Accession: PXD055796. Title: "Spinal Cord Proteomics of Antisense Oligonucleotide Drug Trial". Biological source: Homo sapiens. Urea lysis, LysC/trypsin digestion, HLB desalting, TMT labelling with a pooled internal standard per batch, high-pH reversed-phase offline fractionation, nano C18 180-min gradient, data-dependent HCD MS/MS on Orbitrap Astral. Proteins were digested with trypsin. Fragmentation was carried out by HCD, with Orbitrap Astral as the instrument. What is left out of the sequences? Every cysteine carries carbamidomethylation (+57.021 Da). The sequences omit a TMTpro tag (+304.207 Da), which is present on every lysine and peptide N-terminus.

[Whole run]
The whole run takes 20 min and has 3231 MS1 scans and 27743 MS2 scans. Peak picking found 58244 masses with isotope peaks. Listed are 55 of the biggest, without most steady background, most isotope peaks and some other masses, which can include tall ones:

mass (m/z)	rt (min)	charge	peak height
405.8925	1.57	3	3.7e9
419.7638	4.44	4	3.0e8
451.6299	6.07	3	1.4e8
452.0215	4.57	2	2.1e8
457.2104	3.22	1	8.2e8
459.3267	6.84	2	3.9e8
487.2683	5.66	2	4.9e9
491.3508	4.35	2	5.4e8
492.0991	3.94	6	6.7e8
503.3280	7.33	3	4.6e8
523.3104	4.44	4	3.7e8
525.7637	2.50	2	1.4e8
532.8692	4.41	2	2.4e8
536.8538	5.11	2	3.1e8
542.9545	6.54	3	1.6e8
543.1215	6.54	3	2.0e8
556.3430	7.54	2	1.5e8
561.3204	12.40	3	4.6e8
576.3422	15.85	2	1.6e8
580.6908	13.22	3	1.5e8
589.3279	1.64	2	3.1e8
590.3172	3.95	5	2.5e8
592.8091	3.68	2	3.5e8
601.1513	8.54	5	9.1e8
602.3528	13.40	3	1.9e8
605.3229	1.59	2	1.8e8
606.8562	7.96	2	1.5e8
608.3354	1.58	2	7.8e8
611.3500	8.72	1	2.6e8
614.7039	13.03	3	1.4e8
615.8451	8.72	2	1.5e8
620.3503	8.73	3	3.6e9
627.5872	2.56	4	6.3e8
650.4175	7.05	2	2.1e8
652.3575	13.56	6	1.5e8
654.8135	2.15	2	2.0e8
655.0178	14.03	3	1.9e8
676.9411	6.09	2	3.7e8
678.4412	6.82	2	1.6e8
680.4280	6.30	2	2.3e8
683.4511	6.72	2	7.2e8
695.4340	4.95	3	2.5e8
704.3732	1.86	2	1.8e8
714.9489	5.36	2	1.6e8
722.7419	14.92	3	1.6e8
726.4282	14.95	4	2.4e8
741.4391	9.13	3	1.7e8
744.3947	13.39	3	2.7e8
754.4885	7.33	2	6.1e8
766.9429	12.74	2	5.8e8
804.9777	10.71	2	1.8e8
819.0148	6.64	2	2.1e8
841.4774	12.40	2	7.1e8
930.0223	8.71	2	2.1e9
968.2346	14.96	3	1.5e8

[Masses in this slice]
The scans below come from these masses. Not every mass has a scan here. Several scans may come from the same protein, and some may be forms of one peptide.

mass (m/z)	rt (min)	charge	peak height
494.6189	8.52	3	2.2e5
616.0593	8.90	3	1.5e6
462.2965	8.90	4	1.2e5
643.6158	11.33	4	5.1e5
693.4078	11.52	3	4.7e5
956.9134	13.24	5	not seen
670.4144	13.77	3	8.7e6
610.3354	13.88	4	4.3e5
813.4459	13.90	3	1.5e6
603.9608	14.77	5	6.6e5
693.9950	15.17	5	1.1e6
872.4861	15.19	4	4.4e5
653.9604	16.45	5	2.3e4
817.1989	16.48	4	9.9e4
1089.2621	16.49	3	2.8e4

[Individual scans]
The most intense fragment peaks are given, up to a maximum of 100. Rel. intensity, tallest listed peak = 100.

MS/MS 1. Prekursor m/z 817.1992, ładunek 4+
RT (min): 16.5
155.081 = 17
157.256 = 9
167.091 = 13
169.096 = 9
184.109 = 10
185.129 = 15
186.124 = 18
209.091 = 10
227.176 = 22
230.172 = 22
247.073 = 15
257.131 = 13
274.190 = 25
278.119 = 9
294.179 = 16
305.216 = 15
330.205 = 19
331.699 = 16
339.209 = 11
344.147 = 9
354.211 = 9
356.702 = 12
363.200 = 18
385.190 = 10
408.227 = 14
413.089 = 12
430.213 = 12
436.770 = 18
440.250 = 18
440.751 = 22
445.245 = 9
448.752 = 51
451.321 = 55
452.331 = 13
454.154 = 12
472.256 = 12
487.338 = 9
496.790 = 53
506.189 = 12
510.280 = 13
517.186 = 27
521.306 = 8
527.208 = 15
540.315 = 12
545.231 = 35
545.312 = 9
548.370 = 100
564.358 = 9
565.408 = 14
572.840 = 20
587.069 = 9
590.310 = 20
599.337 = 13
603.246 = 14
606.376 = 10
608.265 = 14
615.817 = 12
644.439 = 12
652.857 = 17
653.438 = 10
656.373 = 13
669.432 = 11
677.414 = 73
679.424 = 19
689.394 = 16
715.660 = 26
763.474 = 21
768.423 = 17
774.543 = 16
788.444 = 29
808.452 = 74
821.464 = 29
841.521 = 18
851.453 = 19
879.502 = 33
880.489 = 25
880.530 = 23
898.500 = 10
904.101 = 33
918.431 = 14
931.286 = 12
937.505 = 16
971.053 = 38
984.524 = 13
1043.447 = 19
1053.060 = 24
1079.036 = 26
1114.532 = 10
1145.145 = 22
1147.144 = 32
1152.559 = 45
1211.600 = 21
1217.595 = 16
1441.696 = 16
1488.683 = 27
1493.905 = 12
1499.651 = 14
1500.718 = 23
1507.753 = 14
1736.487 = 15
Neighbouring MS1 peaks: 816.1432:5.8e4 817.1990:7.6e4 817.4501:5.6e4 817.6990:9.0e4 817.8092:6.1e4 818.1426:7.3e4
Annotated peaks: 548.37 (y2); 808.45 (b5); 677.41 (b4); 451.32 (y1); 879.50 (b6); 851.45 (y5); 1507.75 (y11); 606.38 (b3)
Interpretation: LSTAMALIGGPPVVFLDEPTTGMDPK
Conf.: 90%
Protein: Phospholipid-transporting ATPase ABCA1 (ABCA1, O95477)

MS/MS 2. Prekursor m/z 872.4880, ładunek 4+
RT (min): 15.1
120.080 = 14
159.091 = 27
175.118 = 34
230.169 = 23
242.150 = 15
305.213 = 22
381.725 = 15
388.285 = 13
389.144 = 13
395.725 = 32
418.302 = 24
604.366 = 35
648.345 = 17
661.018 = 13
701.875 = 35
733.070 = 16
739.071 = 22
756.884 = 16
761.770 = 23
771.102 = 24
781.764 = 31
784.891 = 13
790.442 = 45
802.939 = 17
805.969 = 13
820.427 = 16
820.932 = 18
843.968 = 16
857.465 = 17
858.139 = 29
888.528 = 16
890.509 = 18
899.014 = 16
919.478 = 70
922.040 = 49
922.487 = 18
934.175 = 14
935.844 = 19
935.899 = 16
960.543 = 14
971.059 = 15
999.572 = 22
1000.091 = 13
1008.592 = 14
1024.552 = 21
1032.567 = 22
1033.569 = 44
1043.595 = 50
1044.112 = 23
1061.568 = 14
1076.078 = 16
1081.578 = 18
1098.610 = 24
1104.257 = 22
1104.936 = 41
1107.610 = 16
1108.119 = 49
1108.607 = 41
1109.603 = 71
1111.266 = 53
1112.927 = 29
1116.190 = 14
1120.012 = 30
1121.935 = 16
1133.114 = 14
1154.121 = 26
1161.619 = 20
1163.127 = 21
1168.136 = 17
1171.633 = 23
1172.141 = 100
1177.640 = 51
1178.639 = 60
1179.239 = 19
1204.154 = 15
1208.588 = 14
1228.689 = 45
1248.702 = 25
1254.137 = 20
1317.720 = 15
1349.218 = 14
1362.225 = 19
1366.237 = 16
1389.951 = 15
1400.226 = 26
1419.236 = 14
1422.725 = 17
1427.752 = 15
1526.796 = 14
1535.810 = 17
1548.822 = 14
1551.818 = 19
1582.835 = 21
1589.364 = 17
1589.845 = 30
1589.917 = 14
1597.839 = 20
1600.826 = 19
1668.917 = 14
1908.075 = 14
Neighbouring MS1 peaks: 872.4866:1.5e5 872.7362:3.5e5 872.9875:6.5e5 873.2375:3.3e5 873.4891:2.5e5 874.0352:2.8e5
Annotated peaks: nothing assigned
Interpretation: no confident match

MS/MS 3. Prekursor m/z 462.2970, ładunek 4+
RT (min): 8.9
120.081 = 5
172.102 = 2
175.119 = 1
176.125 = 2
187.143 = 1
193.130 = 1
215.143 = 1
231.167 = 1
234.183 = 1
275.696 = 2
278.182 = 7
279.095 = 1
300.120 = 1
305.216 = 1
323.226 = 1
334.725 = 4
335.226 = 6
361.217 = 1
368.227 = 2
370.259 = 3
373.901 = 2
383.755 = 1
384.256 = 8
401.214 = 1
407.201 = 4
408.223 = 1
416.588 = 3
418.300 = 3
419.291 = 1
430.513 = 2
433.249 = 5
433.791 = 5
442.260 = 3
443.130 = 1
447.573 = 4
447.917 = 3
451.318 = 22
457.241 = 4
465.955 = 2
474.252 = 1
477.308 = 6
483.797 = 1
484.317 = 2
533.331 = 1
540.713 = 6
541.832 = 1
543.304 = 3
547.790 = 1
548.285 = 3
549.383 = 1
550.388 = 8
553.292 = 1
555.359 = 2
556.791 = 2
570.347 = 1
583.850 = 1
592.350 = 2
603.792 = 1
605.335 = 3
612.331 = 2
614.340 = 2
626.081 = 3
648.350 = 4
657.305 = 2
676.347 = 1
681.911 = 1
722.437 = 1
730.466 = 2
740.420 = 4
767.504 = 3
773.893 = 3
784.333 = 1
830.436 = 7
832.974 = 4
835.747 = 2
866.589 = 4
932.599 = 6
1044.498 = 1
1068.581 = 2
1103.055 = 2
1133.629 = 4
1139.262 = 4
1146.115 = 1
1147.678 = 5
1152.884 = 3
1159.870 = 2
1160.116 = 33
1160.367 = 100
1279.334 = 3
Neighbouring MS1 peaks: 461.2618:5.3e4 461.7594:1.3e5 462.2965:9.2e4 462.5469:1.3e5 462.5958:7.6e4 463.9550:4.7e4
Annotated peaks: 451.32 (y1); 384.26 (b4 2+); 550.39 (y2); 278.18 (b2 2+); 477.31 (b6 2+); 433.79 (b5 2+); 334.73 (b3 2+); 866.59 (b5); 767.50 (b4); 418.30 (b1); 555.36 (b2); 275.70 (y2 2+); 592.35 (b8 2+); 541.83 (b7 2+); 305.22 (whole tag)
Interpretation: LHIVVSETLVK
Conf.: 99%
Protein: Collagen alpha-1(XIV) chain (COL14A1, Q05707)

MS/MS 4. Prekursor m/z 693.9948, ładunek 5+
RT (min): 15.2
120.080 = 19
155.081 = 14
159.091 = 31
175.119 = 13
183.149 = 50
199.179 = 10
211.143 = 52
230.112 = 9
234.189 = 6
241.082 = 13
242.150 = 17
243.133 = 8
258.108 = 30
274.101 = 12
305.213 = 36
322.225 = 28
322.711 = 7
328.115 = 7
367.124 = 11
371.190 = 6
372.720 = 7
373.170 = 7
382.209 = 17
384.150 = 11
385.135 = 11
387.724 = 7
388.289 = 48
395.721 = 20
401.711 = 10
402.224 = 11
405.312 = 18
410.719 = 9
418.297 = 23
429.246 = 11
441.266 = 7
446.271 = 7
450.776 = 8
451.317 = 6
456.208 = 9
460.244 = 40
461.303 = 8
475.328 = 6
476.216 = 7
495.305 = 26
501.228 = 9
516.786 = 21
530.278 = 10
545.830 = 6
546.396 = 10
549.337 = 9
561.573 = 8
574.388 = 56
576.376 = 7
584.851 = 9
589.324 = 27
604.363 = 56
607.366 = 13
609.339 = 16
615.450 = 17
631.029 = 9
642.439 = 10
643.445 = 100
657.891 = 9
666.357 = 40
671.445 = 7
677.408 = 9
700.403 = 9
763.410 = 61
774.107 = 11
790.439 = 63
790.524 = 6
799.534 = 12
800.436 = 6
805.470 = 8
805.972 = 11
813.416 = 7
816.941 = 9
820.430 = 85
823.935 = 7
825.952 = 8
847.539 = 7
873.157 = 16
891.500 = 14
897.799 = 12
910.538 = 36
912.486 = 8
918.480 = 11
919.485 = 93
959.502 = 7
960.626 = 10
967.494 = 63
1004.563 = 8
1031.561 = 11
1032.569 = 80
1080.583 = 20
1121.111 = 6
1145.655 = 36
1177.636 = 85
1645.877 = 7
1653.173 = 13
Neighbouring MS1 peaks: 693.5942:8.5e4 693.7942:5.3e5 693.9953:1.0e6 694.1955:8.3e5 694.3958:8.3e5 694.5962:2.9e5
Annotated peaks: 643.45 (int(PLK)); 919.49 (b5); 820.43 (y8); 1177.64 (y11); 1032.57 (b6); 790.44 (b4); 967.49 (y9); 763.41 (y7); 604.36 (b3); 211.14 (int(PL)); 183.15 (int(PL-CO)); 666.36 (y6); 1145.66 (b7); 910.54 (y14 2+); 305.21 (whole tag); 159.09 (imm. W); 258.11 (int(QE)); 589.32 (y11 2+); 418.30 (b1); 1080.58 (y10); 120.08 (imm. F); 382.21 (y7 2+); 242.15 (int(IQ)); 609.34 (y5); 155.08 (int(GP)); 607.37 (y14 3+); 175.12 (y1); 274.10 (int(ESG)); 805.97 (y12 2+ isotope); 774.11 (y19 3+); 429.25 (y4-NH3); 401.71 (y8-H2O 2+); 546.40 (int(LK)); 230.11 (int(QE-CO)); 410.72 (y8 2+); 805.47 (y12 2+); 243.13 (int(EL)); 476.22 (int(PGYTG)); 373.17 (int(ESGV)); 446.27 (y4); 1645.88 (b12); 371.19 (int(IQE))
Interpretation: IGEWELIQESGVPLKPLFGPGYTGIR via the M+1 peak
Conf.: 99%
Protein: Ubiquitin carboxyl-terminal hydrolase 5 (USP5, P45974)

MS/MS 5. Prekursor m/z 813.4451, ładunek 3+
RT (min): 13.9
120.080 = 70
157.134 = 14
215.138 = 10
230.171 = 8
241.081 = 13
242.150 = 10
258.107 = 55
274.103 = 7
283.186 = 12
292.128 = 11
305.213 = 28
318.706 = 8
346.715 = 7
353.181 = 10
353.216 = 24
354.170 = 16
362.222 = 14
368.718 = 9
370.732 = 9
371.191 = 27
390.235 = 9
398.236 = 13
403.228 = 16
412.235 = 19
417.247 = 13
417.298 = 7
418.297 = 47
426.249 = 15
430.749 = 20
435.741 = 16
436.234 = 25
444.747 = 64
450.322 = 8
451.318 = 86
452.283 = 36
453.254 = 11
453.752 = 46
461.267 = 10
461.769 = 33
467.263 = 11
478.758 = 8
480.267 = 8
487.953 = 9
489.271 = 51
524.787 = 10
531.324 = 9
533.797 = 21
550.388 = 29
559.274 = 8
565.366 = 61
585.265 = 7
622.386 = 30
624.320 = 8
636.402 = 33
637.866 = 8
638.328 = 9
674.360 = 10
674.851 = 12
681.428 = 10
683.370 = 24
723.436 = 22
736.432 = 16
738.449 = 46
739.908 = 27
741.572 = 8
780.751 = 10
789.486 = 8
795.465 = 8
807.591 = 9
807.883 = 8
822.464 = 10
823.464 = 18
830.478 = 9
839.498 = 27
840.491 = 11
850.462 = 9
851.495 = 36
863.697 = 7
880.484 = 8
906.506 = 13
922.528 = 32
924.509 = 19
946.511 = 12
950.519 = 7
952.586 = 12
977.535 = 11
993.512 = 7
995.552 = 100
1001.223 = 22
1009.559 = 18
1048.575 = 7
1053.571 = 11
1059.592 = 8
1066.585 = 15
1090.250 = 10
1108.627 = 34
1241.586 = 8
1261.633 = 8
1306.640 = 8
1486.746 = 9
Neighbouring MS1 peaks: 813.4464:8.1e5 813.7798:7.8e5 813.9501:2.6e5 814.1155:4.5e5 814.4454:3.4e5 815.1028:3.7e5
Annotated peaks: 451.32 (y1); 120.08 (imm. F); 565.37 (b2); 418.30 (b1); 738.45 (y4); 851.50 (b5); 636.40 (b3); 922.53 (b6); 550.39 (y2); 305.21 (whole tag); 839.50 (y5); 723.44 (b4); 1009.56 (b7); 1066.59 (b8); 952.59 (y6); 292.13 (int(SGF)); 822.46 (y5-NH3); 681.43 (y3); 1486.75 (b12); 1048.58 (b8-H2O); 274.10 (int(SDA))
Interpretation: IFASQASGFSDALTGMVK
Conf.: 99%
Protein: Collagen alpha-1(XIV) chain (COL14A1, Q05707)

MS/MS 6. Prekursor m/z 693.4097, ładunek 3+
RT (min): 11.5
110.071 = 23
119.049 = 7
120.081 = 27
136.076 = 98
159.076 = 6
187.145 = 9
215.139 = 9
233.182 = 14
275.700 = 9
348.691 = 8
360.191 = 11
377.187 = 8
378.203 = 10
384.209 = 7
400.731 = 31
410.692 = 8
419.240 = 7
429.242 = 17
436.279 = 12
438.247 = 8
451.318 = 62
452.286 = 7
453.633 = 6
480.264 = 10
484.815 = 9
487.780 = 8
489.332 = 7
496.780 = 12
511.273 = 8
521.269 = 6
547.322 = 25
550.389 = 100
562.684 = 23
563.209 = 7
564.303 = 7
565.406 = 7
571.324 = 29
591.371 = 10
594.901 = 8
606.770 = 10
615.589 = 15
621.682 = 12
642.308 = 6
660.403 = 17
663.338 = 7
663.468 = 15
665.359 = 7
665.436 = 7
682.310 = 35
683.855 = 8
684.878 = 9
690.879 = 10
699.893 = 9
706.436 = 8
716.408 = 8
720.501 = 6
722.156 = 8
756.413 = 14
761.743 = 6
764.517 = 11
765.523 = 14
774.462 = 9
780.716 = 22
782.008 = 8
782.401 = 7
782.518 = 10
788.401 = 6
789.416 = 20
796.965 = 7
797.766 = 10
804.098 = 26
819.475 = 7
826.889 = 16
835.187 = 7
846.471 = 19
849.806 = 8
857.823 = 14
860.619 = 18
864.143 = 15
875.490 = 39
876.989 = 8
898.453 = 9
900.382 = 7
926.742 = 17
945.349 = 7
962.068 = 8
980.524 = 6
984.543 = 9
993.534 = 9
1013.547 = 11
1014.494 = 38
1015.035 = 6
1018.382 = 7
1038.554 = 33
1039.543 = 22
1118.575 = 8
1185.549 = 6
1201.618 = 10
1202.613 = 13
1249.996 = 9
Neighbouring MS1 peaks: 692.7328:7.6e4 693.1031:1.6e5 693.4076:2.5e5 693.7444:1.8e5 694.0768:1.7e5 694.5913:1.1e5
Annotated peaks: 550.39 (y2); 136.08 (imm. Y); 451.32 (y1); 875.49 (b6); 1038.55 (b7); 547.32 (b2); 660.40 (b3); 663.47 (y3); 1202.61 (b8 isotope); 764.52 (y4); 360.19 (int(YLT-H2O)); 1201.62 (b8); 378.20 (int(YLT)); 275.70 (y2 2+)
Interpretation: NQLGTGYYLTLVK
Conf.: 99%
Protein: Phospholipid-transporting ATPase ABCA1 (ABCA1, O95477)

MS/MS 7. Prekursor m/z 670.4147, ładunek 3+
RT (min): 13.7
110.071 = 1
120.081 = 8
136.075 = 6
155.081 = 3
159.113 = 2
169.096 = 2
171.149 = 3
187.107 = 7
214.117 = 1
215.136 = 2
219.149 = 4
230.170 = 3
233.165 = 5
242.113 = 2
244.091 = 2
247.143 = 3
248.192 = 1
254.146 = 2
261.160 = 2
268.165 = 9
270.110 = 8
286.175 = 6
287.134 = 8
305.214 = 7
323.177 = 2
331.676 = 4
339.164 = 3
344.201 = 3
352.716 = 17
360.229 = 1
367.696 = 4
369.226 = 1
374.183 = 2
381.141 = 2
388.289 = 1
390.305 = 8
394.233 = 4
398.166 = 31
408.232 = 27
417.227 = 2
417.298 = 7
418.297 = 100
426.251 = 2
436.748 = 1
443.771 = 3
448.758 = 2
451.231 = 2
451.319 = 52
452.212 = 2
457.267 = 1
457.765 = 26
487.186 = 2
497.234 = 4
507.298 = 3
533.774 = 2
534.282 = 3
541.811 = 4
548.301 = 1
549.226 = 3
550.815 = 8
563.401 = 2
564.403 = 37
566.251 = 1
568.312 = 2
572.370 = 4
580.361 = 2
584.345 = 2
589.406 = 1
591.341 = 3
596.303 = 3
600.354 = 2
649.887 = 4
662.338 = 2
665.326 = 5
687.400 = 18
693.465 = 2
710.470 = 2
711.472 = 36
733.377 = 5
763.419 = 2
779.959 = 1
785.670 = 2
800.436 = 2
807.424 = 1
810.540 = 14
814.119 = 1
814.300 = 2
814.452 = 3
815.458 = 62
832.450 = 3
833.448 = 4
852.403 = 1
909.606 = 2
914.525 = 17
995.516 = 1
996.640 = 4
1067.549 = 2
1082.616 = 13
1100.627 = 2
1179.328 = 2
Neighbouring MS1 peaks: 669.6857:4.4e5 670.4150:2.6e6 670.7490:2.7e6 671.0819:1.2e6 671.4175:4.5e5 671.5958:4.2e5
Annotated peaks: 418.30 (b1); 815.46 (b5); 451.32 (y1); 564.40 (y2); 711.47 (y3); 398.17 (int(PGDQ)); 687.40 (b4); 914.53 (b6); 810.54 (y4); 1082.62 (b8-H2O); 268.17 (int(VVS-H2O)); 270.11 (int(PGD)); 120.08 (imm. F); 390.31 (a1); 305.21 (whole tag); 187.11 (int(VS)); 286.18 (int(VVS)); 233.17 (int(FI-CO)); 497.23 (int(PGDQV)); 219.15 (int(VF-CO)); 572.37 (b3); 996.64 (y6); 247.14 (int(VF)); 155.08 (int(PG)); 596.30 (int(PGDQVV)); 159.11 (int(VS-CO)); 693.47 (y3-H2O); 169.10 (int(VS-H2O)); 244.09 (int(DQ)); 909.61 (y5); 261.16 (int(FI)); 1100.63 (b8); 360.23 (int(VFI))
Interpretation: IPGDQVVSVVFIK
Conf.: 99%
Protein: Basement membrane-specific heparan sulfate proteoglycan core protein (HSPG2, P98160)

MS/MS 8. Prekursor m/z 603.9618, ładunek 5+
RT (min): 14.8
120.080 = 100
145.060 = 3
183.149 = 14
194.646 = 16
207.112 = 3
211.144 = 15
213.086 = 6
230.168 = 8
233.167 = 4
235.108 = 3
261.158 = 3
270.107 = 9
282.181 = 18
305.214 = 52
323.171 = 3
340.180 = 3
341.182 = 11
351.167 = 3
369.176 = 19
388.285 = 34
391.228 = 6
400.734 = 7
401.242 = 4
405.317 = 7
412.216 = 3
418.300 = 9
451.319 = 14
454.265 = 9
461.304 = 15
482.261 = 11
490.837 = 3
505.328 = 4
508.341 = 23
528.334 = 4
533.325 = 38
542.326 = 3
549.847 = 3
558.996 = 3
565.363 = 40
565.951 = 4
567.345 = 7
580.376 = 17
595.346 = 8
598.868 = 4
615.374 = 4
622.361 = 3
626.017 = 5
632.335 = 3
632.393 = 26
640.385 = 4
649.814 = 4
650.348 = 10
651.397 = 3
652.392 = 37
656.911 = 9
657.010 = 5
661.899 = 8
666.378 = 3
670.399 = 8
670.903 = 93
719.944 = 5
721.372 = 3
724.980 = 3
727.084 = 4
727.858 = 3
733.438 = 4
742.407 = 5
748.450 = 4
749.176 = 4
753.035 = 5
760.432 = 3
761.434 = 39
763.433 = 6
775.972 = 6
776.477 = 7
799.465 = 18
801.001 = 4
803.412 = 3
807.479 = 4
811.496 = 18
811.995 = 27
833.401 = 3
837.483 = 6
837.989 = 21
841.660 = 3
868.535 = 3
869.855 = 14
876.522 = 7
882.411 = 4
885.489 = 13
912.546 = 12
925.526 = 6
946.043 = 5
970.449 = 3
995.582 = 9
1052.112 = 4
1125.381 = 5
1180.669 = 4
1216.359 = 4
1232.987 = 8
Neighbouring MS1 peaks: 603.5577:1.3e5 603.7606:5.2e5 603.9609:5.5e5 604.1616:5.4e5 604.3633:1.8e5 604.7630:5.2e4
Annotated peaks: 120.08 (imm. F); 670.90 (b6 2+); 305.21 (whole tag); 565.36 (y3); 761.43 (b4); 533.33 (b2); 652.39 (y4); 812.00 (b9 2+ isotope); 632.39 (b3); 508.34 (y2); 837.99 (y14 2+); 369.18 (int(PDGV)); 799.47 (y5); 282.18 (int(PLA)); 811.50 (b9 2+); 580.38 (int(FK)); 211.14 (int(PL)); 451.32 (y1); 183.15 (int(PL-CO)); 912.55 (y6); 482.26 (int(PDGVL)); 270.11 (int(PDG)); 418.30 (b1); 995.58 (b13 2+); 661.90 (b6-H2O 2+); 595.35 (int(PDGVLL)); 776.48 (b8 2+ isotope); 391.23 (y5-H2O 2+); 213.09 (int(PD)); 775.97 (b8 2+); 946.04 (b12 2+); 505.33 (a2); 1052.11 (b14 2+); 733.44 (a4); 261.16 (int(LF)); 145.06 (int(SG)); 207.11 (int(FS-CO)); 235.11 (int(FS))
Interpretation: LDVEFKPLAPDGVLLFSGGK via the M+1 peak
Conf.: 99%
Protein: Basement membrane-specific heparan sulfate proteoglycan core protein (HSPG2, P98160)

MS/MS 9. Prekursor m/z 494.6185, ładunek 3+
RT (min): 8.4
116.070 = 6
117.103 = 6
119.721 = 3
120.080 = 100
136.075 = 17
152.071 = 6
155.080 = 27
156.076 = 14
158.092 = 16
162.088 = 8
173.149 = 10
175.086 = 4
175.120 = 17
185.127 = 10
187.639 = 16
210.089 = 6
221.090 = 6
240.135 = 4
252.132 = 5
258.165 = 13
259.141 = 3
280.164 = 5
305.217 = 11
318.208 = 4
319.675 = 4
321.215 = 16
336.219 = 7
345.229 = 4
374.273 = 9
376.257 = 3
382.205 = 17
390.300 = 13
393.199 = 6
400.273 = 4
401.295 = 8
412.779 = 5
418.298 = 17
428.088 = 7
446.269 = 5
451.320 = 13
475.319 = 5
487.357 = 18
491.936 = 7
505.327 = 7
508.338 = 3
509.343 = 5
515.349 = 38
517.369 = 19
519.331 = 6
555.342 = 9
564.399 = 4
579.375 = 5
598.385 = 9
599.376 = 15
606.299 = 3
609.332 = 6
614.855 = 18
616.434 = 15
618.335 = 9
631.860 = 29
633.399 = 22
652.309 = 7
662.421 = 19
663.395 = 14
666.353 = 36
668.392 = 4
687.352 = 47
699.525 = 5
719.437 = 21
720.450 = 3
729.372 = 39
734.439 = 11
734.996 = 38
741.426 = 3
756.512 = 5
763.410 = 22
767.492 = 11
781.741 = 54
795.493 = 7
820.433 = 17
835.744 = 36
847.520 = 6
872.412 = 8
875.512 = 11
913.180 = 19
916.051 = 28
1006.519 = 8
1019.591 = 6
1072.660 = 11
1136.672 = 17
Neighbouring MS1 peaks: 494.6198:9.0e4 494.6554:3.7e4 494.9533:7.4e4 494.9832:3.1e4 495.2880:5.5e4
Annotated peaks: 120.08 (imm. F); 515.35 (b2); 666.35 (y6); 763.41 (y7); 719.44 (b4); 662.42 (b3); 487.36 (a2); 820.43 (y8); 175.12 (y1); 136.08 (imm. Y); 382.21 (y7 2+); 158.09 (y1-NH3); 374.27 (a1); 609.33 (y5); 446.27 (y4); 345.23 (y3); 741.43 (prec 2+)
Interpretation: PLFGPGYTGIR
Conf.: 99%
Protein: Ubiquitin carboxyl-terminal hydrolase 5 (USP5, P45974)

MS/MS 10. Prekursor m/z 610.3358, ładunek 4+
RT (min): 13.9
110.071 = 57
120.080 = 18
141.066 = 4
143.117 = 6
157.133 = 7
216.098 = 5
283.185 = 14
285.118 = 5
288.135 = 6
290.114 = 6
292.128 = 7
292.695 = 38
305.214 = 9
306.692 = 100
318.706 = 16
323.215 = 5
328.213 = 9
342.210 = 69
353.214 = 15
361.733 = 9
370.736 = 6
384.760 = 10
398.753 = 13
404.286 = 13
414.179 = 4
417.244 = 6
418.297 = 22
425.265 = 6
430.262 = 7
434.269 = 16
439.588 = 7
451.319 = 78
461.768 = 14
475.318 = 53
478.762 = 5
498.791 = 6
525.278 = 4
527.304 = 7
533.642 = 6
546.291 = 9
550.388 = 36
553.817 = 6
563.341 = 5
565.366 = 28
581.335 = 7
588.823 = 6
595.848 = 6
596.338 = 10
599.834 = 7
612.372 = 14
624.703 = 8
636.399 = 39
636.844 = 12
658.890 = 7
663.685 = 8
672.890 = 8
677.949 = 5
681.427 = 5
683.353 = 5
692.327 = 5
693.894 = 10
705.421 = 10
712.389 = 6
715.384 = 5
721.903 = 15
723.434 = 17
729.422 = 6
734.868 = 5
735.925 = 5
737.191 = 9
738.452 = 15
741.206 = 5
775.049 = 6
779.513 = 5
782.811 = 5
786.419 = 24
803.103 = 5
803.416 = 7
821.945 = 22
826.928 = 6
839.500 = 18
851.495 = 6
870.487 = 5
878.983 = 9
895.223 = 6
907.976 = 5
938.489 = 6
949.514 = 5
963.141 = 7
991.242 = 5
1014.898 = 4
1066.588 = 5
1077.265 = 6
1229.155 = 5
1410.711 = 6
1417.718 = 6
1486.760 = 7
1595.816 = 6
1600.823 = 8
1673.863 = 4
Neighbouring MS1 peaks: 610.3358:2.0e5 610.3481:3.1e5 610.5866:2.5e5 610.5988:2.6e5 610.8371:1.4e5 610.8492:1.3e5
Same neutral mass as scan 5, in a different charge state and at about the same time. The peaks in common include scan 5's b5, b8, b12, y1, y2, y3, y4 and y5.
Annotated peaks: 451.32 (y1); 636.40 (b3); 550.39 (y2); 565.37 (b2); 418.30 (b1); 839.50 (y5); 120.08 (imm. F); 723.43 (b4); 738.45 (y4); 705.42 (b4-H2O); 305.21 (whole tag); 1486.76 (b12); 292.13 (int(SGF)); 288.14 (int(GMV)); 851.50 (b5); 290.11 (int(TGM)); 681.43 (y3); 216.10 (int(ASG)); 715.38 (y11 2+); 1066.59 (b8)
Interpretation: IFASQASGFSDALTGMVK
Conf.: 99%
Protein: Collagen alpha-1(XIV) chain (COL14A1, Q05707)

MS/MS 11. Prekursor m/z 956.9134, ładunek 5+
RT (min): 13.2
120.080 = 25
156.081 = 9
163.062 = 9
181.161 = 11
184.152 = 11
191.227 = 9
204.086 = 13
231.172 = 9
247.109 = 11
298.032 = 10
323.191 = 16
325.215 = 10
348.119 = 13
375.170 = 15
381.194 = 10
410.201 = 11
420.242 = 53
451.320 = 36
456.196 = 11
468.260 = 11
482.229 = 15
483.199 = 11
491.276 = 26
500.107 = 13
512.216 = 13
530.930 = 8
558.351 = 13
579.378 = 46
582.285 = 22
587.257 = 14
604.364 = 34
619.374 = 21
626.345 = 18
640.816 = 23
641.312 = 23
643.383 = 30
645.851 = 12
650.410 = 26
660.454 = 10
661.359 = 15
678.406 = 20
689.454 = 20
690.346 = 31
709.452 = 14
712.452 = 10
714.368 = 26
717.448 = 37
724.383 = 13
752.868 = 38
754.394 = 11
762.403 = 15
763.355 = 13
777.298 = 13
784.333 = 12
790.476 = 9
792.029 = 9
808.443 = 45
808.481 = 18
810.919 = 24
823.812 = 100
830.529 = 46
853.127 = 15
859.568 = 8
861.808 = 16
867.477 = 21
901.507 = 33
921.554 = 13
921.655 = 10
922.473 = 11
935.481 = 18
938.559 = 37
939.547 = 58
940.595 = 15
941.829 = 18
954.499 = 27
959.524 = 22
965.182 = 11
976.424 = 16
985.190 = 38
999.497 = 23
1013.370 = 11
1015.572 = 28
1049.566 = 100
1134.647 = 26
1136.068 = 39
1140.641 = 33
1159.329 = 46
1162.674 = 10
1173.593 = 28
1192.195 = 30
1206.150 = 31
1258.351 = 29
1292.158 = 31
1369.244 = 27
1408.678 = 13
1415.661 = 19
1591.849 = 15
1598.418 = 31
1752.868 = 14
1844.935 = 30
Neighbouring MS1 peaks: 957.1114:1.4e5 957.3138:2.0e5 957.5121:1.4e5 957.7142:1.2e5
Annotated peaks: 579.38 (y2); 451.32 (y1); 690.35 (b10 2+); 1206.15 (b17 2+); 954.50 (b15 2+); 650.41 (y3); 810.92 (b12 2+); 641.31 (b9 2+ isotope); 640.82 (b9 2+); 867.48 (b13 2+); 808.48 (y5); 626.35 (b3); 921.55 (y6); 790.48 (y5-H2O)
Interpretation: TYGLMDSHAVLQISSAKPSDAGTYVCLAQNALGTAQK via the M+1 peak
Conf.: 90%
Protein: Basement membrane-specific heparan sulfate proteoglycan core protein (HSPG2, P98160)

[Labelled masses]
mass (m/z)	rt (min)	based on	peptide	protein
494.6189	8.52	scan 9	PLFGPGYTGIR	USP5
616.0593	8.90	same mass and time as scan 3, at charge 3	LHIVVSETLVK	COL14A1
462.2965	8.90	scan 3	LHIVVSETLVK	COL14A1
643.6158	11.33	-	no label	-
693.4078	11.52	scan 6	NQLGTGYYLTLVK	ABCA1
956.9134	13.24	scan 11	TYGLMDSHAVLQISSAKPSDAGTYVCLAQNALGTAQK via the M+1 peak	HSPG2
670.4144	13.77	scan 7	IPGDQVVSVVFIK	HSPG2
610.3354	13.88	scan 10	IFASQASGFSDALTGMVK	COL14A1
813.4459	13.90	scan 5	IFASQASGFSDALTGMVK	COL14A1
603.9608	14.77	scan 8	LDVEFKPLAPDGVLLFSGGK via the M+1 peak	HSPG2
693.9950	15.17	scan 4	IGEWELIQESGVPLKPLFGPGYTGIR via the M+1 peak	USP5
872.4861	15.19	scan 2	no label	-
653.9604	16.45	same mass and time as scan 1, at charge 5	LSTAMALIGGPPVVFLDEPTTGMDPK	ABCA1
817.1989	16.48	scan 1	LSTAMALIGGPPVVFLDEPTTGMDPK	ABCA1
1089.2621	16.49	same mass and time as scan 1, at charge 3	LSTAMALIGGPPVVFLDEPTTGMDPK	ABCA1

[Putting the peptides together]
- Scans 1 and 6: 2 peptides of Phospholipid-transporting ATPase ABCA1 (ABCA1, O95477). These scans cover residues 1120-1132 and 2053-2078 of its 2261 residues.
- Scans 3, 5 and 10: 2 peptides of Collagen alpha-1(XIV) chain (COL14A1, Q05707). These scans cover residues 899-916 and 1360-1370 of its 1796 residues.
- Scans 4 and 9: 2 peptides of Ubiquitin carboxyl-terminal hydrolase 5 (USP5, P45974). These scans cover residues 304-329 of its 858 residues.
- Scans 7, 8 and 11: 3 peptides of Basement membrane-specific heparan sulfate proteoglycan core protein (HSPG2, P98160). These scans cover residues 126-138, 3160-3196 and 3953-3972 of its 4391 residues.